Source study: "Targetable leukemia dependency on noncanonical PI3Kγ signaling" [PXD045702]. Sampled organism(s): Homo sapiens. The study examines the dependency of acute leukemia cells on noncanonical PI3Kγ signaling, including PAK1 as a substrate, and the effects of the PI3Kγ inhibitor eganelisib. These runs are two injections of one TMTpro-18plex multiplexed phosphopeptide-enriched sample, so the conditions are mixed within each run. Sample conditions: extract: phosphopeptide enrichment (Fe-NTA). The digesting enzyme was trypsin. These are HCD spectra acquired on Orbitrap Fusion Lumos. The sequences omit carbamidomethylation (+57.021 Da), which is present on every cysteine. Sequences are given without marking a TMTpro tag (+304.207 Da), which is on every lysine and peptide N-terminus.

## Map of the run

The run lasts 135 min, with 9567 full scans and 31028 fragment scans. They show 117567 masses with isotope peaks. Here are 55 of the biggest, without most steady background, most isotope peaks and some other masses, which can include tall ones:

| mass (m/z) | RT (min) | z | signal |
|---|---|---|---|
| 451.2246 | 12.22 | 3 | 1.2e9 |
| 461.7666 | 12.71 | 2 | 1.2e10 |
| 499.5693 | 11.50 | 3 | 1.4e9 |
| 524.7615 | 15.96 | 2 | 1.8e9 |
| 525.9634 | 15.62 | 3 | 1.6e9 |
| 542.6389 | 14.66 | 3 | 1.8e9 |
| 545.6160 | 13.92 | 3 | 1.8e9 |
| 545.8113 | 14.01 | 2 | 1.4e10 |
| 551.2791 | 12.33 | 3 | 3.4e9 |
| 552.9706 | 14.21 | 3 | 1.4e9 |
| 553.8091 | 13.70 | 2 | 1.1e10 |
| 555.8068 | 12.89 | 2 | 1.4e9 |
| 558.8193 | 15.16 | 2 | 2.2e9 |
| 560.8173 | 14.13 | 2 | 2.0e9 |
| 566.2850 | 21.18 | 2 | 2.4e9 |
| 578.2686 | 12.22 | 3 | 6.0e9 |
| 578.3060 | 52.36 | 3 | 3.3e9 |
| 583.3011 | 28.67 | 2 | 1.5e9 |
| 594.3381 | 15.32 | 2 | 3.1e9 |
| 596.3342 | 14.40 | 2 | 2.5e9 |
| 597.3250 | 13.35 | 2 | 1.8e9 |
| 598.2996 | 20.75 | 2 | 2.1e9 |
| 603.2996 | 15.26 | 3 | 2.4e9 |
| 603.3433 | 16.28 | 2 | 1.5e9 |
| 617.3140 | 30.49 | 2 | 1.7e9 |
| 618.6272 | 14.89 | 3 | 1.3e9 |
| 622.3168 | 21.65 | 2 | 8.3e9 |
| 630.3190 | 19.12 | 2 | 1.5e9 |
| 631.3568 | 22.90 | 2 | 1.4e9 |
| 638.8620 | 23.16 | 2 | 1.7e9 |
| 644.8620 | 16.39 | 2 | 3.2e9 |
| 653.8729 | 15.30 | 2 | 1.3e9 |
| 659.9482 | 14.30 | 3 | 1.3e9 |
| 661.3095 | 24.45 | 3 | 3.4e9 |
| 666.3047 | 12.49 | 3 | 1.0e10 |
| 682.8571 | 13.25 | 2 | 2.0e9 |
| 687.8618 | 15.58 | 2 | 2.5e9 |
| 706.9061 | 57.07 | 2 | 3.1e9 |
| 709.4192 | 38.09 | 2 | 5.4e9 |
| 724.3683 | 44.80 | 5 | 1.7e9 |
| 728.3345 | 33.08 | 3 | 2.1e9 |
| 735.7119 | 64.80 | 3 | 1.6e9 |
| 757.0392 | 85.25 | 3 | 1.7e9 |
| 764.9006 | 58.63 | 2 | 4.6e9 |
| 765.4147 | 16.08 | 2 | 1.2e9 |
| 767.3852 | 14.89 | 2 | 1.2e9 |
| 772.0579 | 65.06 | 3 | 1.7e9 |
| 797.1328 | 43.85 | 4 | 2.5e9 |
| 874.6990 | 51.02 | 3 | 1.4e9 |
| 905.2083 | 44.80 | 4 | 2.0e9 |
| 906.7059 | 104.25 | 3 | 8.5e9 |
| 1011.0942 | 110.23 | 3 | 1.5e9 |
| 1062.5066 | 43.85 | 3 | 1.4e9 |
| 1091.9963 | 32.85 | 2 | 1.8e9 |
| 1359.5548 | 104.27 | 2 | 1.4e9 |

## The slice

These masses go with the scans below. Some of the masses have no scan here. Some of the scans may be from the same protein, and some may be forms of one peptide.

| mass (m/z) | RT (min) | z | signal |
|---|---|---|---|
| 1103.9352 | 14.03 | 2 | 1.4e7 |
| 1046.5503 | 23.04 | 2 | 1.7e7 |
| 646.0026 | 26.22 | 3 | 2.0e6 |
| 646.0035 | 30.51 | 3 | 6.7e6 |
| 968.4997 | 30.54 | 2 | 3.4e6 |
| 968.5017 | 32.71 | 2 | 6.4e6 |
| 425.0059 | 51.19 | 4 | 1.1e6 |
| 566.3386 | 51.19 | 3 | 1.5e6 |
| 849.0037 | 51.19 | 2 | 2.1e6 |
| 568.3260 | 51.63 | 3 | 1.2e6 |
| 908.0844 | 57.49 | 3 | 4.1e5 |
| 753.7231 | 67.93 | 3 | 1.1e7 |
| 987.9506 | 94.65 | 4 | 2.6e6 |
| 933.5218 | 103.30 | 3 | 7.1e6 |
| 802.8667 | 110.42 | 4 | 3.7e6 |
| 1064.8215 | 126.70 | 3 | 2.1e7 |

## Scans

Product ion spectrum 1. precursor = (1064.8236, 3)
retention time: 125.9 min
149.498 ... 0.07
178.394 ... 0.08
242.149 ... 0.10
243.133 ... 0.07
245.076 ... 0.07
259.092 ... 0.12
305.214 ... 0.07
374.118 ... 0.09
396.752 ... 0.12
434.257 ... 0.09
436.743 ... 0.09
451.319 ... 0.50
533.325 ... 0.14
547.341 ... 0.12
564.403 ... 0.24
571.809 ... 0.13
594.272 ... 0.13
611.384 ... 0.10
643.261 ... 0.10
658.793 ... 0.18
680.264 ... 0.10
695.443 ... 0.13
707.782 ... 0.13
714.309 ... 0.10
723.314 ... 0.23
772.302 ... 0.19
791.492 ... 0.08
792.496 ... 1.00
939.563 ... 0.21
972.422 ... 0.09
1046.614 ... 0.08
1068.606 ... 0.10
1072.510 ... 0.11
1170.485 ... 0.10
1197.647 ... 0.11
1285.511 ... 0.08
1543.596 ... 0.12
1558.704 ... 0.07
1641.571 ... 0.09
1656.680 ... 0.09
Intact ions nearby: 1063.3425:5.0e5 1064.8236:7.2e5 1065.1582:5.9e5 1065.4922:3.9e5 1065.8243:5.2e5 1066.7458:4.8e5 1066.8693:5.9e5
Peak identities: y1 = 451.319 | y2 = 564.403 | y3 = 695.443 | y4 = 792.496 | y4^2+ = 396.752 | y5 = 939.563 | y6 = 1068.606 | y7 = 1197.647 | b1 = 434.257 | b2 = 547.341 | b5 = 972.422 | b10 = 1641.571 | b7-H3PO4 = 1170.485 | b8-H3PO4 = 1285.511 | b10-H3PO4 = 1543.596 | b11-H3PO4 = 1656.680 | int. LQ = 242.149 | int. EL = 243.133 | int. ED = 245.076 | int. EE = 259.092 | int. EDE = 374.118 | cleaved tag = 305.214
Proposed sequence: ELS[+79.9663]EES[+79.9663]EDEELQLEEFPMLK (99%)
Source protein: DnaJ homolog subfamily C member 2 (DNAJC2, Q99543)

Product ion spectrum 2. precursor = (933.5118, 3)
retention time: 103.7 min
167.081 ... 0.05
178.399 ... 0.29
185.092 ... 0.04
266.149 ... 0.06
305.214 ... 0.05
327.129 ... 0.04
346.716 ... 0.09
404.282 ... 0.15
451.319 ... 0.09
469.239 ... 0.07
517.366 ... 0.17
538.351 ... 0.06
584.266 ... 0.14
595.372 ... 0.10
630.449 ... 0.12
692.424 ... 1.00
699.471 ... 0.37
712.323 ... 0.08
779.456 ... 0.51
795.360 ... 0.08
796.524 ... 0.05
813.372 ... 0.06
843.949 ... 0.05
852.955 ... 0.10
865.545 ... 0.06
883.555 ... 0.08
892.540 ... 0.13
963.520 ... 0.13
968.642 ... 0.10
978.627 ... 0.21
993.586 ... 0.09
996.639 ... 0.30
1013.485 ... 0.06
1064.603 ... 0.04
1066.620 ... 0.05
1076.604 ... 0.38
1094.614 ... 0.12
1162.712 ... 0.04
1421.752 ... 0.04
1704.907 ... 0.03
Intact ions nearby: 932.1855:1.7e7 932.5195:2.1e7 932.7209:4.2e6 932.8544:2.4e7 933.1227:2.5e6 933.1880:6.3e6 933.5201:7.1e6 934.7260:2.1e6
Peak identities: y1 = 451.319 | y2 = 538.351 | y3 = 595.372 | y4 = 692.424 | y4^2+ = 346.716 | y5 = 779.456 | y6 = 892.540 | y7 = 993.586 | y11 = 1421.752 | y14 = 1704.907 | y14^2+ = 852.955 | b1 = 404.282 | b2 = 517.366 | b3 = 630.449 | b7 = 1094.614 | y14-H2O^2+ = 843.949 | b4-H3PO4 = 699.471 | b5-H3PO4 = 796.524 | b6-H3PO4 = 883.555 | b6-H2O = 963.520 | b7-H3PO4 = 996.639 | b7-H2O = 1076.604 | a7 = 1066.620 | int. PS-H2O = 167.081 | int. PS = 185.092 | int. PSVGQ = 469.239 | int. PSVGQD = 584.266 | cleaved tag = 305.214
Proposed sequence: VLLS[+79.9663]PSIPSVGQDQTLSPGSK (99%)
Source protein: Apoptosis-stimulating of p53 protein 2 (TP53BP2, Q13625)

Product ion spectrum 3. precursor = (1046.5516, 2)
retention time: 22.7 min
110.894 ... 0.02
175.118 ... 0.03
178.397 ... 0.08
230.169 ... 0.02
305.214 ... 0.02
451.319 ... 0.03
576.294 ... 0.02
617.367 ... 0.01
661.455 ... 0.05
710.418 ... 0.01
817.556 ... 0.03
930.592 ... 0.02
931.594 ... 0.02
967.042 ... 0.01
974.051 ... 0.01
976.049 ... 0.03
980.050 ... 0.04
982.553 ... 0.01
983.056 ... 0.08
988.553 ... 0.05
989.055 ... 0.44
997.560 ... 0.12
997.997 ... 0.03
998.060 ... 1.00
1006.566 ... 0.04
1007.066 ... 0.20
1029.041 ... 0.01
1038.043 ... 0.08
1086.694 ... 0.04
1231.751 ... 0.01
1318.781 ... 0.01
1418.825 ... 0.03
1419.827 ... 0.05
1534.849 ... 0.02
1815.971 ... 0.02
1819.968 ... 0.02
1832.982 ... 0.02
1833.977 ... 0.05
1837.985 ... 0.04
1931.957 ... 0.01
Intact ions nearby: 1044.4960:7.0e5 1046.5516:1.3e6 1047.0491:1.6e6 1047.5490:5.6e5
Peak identities: y1 = 451.319 | y3 = 661.455 | y6 = 930.592 | b3-H2O = 617.367 | parent-H3PO4^2+ = 997.560 | parent-NH3^2+ = 1038.043 | cleaved tag = 305.214 | y6 isotope = 931.594
Proposed sequence: RSSDTSGS[+79.9663]PATPLK (20%); or RSS[+79.9663]DTSGSPATPLK (15%); or RS[+79.9663]SDTSGSPATPLK (10%); or RSSDTS[+79.9663]GSPATPLK (5%)
Positional isomers that this scan does not fully resolve.
Source protein: Amyloid beta A4 precursor protein-binding family B member 1-interacting protein (APBB1IP, Q7Z5R6), if the peptide is right

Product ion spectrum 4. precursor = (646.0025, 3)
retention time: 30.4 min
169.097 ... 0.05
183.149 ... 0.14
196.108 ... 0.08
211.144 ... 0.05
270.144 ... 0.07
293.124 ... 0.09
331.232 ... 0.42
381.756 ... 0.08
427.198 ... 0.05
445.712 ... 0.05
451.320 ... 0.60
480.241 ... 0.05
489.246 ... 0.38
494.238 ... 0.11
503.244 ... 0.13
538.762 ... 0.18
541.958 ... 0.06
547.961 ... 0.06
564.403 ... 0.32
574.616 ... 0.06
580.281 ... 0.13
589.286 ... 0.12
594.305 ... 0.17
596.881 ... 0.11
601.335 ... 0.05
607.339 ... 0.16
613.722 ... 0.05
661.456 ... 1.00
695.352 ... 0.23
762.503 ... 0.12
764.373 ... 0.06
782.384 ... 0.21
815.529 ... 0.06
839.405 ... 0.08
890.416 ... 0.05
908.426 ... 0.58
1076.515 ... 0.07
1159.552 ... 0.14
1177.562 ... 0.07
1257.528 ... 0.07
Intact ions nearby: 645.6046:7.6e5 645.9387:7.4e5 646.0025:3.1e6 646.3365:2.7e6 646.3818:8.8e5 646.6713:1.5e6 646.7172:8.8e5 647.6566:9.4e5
Peak identities: y1 = 451.320 | y2 = 564.403 | y3 = 661.456 | y3^2+ = 331.232 | y4 = 762.503 | y4^2+ = 381.756 | b3 = 594.305 | b4 = 695.352 | b5 = 782.384 | b6 = 839.405 | y5-H2O = 815.529 | b5-H2O = 764.373 | b7-H3PO4 = 908.426 | b9-H3PO4 = 1076.515 | b10-H3PO4 = 1177.562 | b10-H2O = 1257.528 | int. PA = 169.097 | int. PL-CO = 183.149 | int. PL = 211.144 | int. PAT = 270.144
Proposed sequence: SSDTSGS[+79.9663]PATPLK (99%)
Source protein: Amyloid beta A4 precursor protein-binding family B member 1-interacting protein (APBB1IP, Q7Z5R6)

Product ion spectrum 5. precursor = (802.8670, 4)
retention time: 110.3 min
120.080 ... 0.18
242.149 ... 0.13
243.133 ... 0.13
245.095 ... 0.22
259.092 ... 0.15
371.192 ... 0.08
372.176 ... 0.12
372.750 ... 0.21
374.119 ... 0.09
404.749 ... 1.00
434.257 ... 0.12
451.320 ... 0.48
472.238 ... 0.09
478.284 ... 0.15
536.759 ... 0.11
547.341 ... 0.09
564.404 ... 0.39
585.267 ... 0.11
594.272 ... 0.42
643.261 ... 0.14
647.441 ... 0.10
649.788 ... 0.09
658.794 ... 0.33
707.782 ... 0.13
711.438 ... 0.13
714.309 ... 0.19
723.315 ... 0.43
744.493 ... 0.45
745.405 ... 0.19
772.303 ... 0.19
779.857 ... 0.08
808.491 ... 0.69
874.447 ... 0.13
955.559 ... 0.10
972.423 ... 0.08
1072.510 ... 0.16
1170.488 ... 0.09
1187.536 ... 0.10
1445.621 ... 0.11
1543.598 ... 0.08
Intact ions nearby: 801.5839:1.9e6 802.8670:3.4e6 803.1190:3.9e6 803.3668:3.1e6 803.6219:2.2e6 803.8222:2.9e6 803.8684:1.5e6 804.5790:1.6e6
Against scan 1, this peptide measures about 15.99 Da heavier. Recurring here: that scan's b1, b2, b5, y1 and y2. Shifted by that mass, divided by the ion's charge: scan 1's y3 to 711.438, y4 to 808.491, y4^2+ to 404.749, y5 to 955.559.
Peak identities: y1 = 451.320 | y2 = 564.404 | y3 = 711.438 | y4 = 808.491 | y4^2+ = 404.749 | y5 = 955.559 | y5^2+ = 478.284 | b1 = 434.257 | b2 = 547.341 | b5 = 972.423 | y3-CH4SO = 647.441 | y4-CH4SO = 744.493 | y4-CH4SO^2+ = 372.750 | b4-H3PO4 = 745.405 | b5-H3PO4 = 874.447 | b7-H3PO4 = 1170.488 | b10-H3PO4 = 1543.598 | int. LQ = 242.149 | int. EL = 243.133 | int. PM[+15.9949] = 245.095 | int. EE = 259.092 | int. ELQ = 371.192 | int. EEL = 372.176 | int. EDE = 374.119 | imm(F) = 120.080
Proposed sequence: ELS[+79.9663]EES[+79.9663]EDEELQLEEFPM[+15.9949]LK (99%)
Source protein: DnaJ homolog subfamily C member 2 (DNAJC2, Q99543)

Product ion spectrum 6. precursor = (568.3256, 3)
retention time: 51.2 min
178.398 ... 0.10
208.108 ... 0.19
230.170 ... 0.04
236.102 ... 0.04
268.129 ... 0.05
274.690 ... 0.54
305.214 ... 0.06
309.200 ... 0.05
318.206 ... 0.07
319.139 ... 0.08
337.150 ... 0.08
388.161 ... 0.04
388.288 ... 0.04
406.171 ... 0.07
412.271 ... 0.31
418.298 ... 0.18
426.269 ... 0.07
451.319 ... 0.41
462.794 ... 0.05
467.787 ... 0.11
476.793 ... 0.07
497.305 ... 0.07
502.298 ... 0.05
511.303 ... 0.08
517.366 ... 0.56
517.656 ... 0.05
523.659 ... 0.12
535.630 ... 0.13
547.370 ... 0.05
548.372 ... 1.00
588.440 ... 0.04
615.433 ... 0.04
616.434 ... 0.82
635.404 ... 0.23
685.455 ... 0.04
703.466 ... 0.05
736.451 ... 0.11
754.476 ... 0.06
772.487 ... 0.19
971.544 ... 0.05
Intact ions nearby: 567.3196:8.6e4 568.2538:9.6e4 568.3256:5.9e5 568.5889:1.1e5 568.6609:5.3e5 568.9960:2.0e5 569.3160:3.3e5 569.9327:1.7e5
Peak identities: y1 = 451.319 | y2 = 548.372 | y2^2+ = 274.690 | y3 = 635.404 | y3^2+ = 318.206 | y4 = 736.451 | b1 = 418.298 | b2 = 517.366 | b3 = 616.434 | b4 = 703.466 | y3-H2O^2+ = 309.200 | b4-H2O = 685.455 | b5-H3PO4 = 772.487 | a3 = 588.440 | cleaved tag = 305.214
Proposed sequence: LVVSS[+79.9663]PTSPK (98%)
Source protein: Pleckstrin homology domain-containing family M member 1 (PLEKHM1, Q9Y4G2)

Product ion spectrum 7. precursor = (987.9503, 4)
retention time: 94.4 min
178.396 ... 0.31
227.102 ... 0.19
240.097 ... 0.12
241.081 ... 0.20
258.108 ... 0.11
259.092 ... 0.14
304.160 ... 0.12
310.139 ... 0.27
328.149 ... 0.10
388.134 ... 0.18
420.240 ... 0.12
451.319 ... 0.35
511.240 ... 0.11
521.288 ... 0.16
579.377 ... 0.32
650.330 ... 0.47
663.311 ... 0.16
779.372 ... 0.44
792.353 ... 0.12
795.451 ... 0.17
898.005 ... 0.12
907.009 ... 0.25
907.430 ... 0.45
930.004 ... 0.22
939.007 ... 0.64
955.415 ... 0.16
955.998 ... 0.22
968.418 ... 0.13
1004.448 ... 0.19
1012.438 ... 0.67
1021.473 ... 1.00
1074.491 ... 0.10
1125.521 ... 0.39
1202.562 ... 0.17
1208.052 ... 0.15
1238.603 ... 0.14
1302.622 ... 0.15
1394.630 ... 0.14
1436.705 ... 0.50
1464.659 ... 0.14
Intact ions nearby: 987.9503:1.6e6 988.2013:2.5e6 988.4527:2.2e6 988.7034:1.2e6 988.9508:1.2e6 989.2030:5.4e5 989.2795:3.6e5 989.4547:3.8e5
Peak identities: y2 = 304.160 | y5 = 663.311 | y6 = 792.353 | y7 = 955.415 | y8 = 1012.438 | y9 = 1125.521 | y10 = 1238.603 | y12 = 1436.705 | y24^2+ = 1464.659 | b1 = 420.240 | b2 = 521.288 | b3 = 650.330 | b4 = 779.372 | b5 = 907.430 | b6 = 1021.473 | b15^2+ = 1074.491 | y20-H3PO4^2+ = 1202.562 | y22-H3PO4^2+ = 1302.622 | b6-NH3 = 1004.448 | b18-H3PO4^2+ = 1208.052 | int. PE = 227.102 | int. EQ-H2O = 240.097 | int. EE-H2O = 241.081 | int. EQ = 258.108 | int. EE = 259.092 | int. PET-H2O = 310.139 | int. PET = 328.149
Proposed sequence: DTEEQNPETVNWEDRPST[+79.9663]PTILGYEVMEER (70%); or DTEEQNPETVNWEDRPS[+79.9663]TPTILGYEVMEER (30%)
Positional isomers that this scan does not fully resolve.
Source protein: Sorting nexin-16 (SNX16, P57768)

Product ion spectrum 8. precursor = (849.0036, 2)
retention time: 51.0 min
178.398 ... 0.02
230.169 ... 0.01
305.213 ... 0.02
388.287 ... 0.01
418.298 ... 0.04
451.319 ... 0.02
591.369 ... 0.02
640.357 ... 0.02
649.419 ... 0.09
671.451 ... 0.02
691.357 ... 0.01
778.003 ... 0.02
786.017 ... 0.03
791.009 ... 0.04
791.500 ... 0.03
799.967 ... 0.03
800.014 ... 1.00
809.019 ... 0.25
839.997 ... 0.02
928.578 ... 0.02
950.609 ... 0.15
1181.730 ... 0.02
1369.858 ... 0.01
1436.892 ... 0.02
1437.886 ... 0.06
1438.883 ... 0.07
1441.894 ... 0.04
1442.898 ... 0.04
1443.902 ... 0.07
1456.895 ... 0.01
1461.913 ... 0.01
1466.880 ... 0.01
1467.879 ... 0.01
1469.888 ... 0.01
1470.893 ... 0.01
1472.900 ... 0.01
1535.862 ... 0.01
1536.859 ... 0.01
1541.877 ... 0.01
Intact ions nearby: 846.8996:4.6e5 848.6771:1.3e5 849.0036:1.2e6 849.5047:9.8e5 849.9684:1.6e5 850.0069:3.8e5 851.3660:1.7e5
Peak identities: y1 = 451.319 | y3 = 649.419 | y8^2+ = 640.357 | b1 = 418.298 | b3 = 671.451 | y6-H3PO4 = 928.578 | y8-H3PO4 = 1181.730 | y8-H3PO4^2+ = 591.369 | b6-H3PO4 = 950.609 | parent-H3PO4^2+ = 800.014 | parent-H2O^2+ = 839.997 | cleaved tag = 305.213
Proposed sequence: IPRPLS[+79.9663]PTK (95%); or LPRPLS[+79.9663]PTK (5%)
These differ only by I and L, which have the same mass.
Source protein: Apoptosis-stimulating of p53 protein 2 (TP53BP2, Q13625) (or a close relative)

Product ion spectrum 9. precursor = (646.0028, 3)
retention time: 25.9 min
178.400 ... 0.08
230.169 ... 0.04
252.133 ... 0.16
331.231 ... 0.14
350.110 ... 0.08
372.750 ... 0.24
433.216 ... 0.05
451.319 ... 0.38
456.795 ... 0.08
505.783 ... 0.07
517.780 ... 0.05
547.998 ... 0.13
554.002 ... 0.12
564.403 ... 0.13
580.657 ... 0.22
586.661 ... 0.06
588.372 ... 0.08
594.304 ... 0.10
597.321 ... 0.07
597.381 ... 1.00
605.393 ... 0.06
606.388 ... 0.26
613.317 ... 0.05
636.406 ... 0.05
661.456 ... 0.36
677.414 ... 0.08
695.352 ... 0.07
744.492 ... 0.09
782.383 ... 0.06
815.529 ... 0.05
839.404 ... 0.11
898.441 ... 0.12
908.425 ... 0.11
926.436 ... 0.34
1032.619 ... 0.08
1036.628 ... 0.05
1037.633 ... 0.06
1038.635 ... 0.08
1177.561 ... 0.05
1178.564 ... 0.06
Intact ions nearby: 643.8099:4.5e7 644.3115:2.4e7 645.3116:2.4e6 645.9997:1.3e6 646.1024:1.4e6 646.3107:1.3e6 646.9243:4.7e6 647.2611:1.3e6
Same precursor as scan 4, but 4 min earlier. A modification may sit on another residue here, which would move the fragments between the two sites. The peaks in common include scan 4's b3, b4, b5, b6, y1, y2, y3 and y3^2+.
Peak identities: y1 = 451.319 | y2 = 564.403 | y3 = 661.456 | y3^2+ = 331.231 | y6^2+ = 505.783 | b3 = 594.304 | b4 = 695.352 | b5 = 782.383 | b6 = 839.404 | b7 = 926.436 | y4-H3PO4 = 744.492 | y4-H3PO4^2+ = 372.750 | y5-H3PO4 = 815.529 | y6-H3PO4^2+ = 456.795 | b7-H2O = 908.425 | b10-H3PO4 = 1177.561 | a7 = 898.441 | int. PAT[+79.9663] = 350.110 | b10-H3PO4 isotope = 1178.564
Proposed sequence: SSDTSGSPAT[+79.9663]PLK (99%)
Source protein: Amyloid beta A4 precursor protein-binding family B member 1-interacting protein (APBB1IP, Q7Z5R6)

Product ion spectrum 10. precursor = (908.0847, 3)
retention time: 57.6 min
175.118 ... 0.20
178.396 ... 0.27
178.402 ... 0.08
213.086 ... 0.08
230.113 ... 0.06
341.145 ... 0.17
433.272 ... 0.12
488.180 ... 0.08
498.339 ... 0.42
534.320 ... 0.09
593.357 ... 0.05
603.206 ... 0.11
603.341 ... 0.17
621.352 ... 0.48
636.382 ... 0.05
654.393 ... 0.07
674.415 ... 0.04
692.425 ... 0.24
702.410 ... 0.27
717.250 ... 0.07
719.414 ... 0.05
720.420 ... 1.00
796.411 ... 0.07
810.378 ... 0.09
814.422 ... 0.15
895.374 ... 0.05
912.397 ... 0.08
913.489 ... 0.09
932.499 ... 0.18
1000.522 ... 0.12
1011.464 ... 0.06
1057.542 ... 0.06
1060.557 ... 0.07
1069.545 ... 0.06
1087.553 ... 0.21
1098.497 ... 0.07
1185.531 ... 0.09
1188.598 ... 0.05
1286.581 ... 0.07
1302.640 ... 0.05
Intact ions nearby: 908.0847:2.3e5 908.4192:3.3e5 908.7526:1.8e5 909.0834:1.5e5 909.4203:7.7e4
Peak identities: y1 = 175.118 | y4 = 498.339 | y7 = 912.397 | y8 = 1011.464 | y9 = 1098.497 | y10 = 1185.531 | y11 = 1286.581 | b1 = 433.272 | b2 = 534.320 | b3 = 621.352 | b4 = 720.420 | b6 = 932.499 | b7 = 1060.557 | y6-H3PO4 = 654.393 | y7-H3PO4 = 814.422 | y7-NH3 = 895.374 | y8-H3PO4 = 913.489 | y9-H3PO4 = 1000.522 | y10-H3PO4 = 1087.553 | y11-H3PO4 = 1188.598 | y12-H3PO4 = 1302.640 | b3-H2O = 603.341 | b4-H2O = 702.410 | a3 = 593.357 | a4 = 692.425 | int. PD = 213.086 | int. PDQ = 341.145 | int. PDQM[+15.9949] = 488.180 | int. PDQM[+15.9949]D = 603.206 | int. PDQM[+15.9949]DN = 717.250
Proposed sequence: QTSVPDQM[+15.9949]DNTSSVCSS[+79.9663]PLIR (85%); or QTSVPDQM[+15.9949]DNTSSVCS[+79.9663]SPLIR (10%)
Positional isomers that this scan does not fully resolve.
Source protein: Sorting nexin-16 (SNX16, P57768)

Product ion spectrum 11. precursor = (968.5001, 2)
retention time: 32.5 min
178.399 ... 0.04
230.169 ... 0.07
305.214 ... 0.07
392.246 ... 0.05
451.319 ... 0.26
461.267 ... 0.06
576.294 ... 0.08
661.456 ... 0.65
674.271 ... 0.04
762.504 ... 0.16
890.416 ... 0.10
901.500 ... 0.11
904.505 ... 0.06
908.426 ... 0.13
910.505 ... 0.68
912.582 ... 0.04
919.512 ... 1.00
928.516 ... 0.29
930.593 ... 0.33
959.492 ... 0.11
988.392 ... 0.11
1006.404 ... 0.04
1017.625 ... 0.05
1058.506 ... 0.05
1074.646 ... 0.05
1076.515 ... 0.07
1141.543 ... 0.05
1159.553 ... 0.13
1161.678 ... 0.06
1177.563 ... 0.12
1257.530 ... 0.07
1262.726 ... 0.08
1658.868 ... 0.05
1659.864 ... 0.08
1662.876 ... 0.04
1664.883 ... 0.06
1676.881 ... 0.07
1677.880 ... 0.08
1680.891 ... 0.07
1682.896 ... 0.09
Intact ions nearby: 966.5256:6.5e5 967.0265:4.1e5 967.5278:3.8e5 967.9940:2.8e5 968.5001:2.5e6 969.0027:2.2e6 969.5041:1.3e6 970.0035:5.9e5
The same neutral mass as scan 4, at another charge, but 2 min later. A modification may sit on another residue here, which would move the fragments between the two sites. Recurring here: scan 4's y1, y3 and y4.
Peak identities: y1 = 451.319 | y3 = 661.456 | y4 = 762.504 | y6 = 930.593 | y7 = 1017.625 | y8 = 1074.646 | y9 = 1161.678 | y10 = 1262.726 | b1 = 392.246 | b3 = 674.271 | b7 = 1006.404 | y6-H2O = 912.582 | b2-H3PO4 = 461.267 | b3-H3PO4 = 576.294 | b7-H3PO4 = 908.426 | b7-H2O = 988.392 | b9-H3PO4 = 1076.515 | b10-H3PO4 = 1177.563 | b10-H2O = 1257.530 | parent-H3PO4^2+ = 919.512 | parent-H2O^2+ = 959.492 | cleaved tag = 305.214
Proposed sequence: SS[+79.9663]DTSGSPATPLK (95%)
Source protein: Amyloid beta A4 precursor protein-binding family B member 1-interacting protein (APBB1IP, Q7Z5R6)

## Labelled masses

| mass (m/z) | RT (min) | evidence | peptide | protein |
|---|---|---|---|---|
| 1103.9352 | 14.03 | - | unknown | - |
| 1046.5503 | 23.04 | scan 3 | RSSDTSGS[+79.9663]PATPLK (only a guess) | APBB1IP, if the peptide is right |
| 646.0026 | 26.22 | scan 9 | SSDTSGSPAT[+79.9663]PLK | APBB1IP |
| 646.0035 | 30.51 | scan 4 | SSDTSGS[+79.9663]PATPLK | APBB1IP |
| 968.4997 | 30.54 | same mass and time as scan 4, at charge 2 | SSDTSGS[+79.9663]PATPLK | APBB1IP |
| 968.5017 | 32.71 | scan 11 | SS[+79.9663]DTSGSPATPLK | APBB1IP |
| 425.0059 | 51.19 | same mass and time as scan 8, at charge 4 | IPRPLS[+79.9663]PTK | TP53BP2 (or a close relative) |
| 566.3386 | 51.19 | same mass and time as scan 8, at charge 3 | IPRPLS[+79.9663]PTK | TP53BP2 (or a close relative) |
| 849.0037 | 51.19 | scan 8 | IPRPLS[+79.9663]PTK | TP53BP2 (or a close relative) |
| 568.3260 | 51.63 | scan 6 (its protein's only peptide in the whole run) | LVVSS[+79.9663]PTSPK | PLEKHM1 (rests on one peptide) |
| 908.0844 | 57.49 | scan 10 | QTSVPDQM[+15.9949]DNTSSVCSS[+79.9663]PLIR (site uncertain) | SNX16 |
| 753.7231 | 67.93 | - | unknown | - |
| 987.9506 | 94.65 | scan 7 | DTEEQNPETVNWEDRPST[+79.9663]PTILGYEVMEER (site uncertain) | SNX16 |
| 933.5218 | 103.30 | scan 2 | VLLS[+79.9663]PSIPSVGQDQTLSPGSK | TP53BP2 |
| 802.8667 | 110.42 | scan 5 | ELS[+79.9663]EES[+79.9663]EDEELQLEEFPM[+15.9949]LK | DNAJC2 |
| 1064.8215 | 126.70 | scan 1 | ELS[+79.9663]EES[+79.9663]EDEELQLEEFPMLK | DNAJC2 |

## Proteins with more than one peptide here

- Scans 2 and 8: 2 peptides of Apoptosis-stimulating of p53 protein 2 (TP53BP2, Q13625). These scans cover residues 553-573 and 693-701 of its 1128 residues. 1 of the peptides could also come from a close relative.
- Scans 7 and 10: 2 peptides of Sorting nexin-16 (SNX16, P57768). These scans cover residues 54-74 and 92-121 of its 344 residues.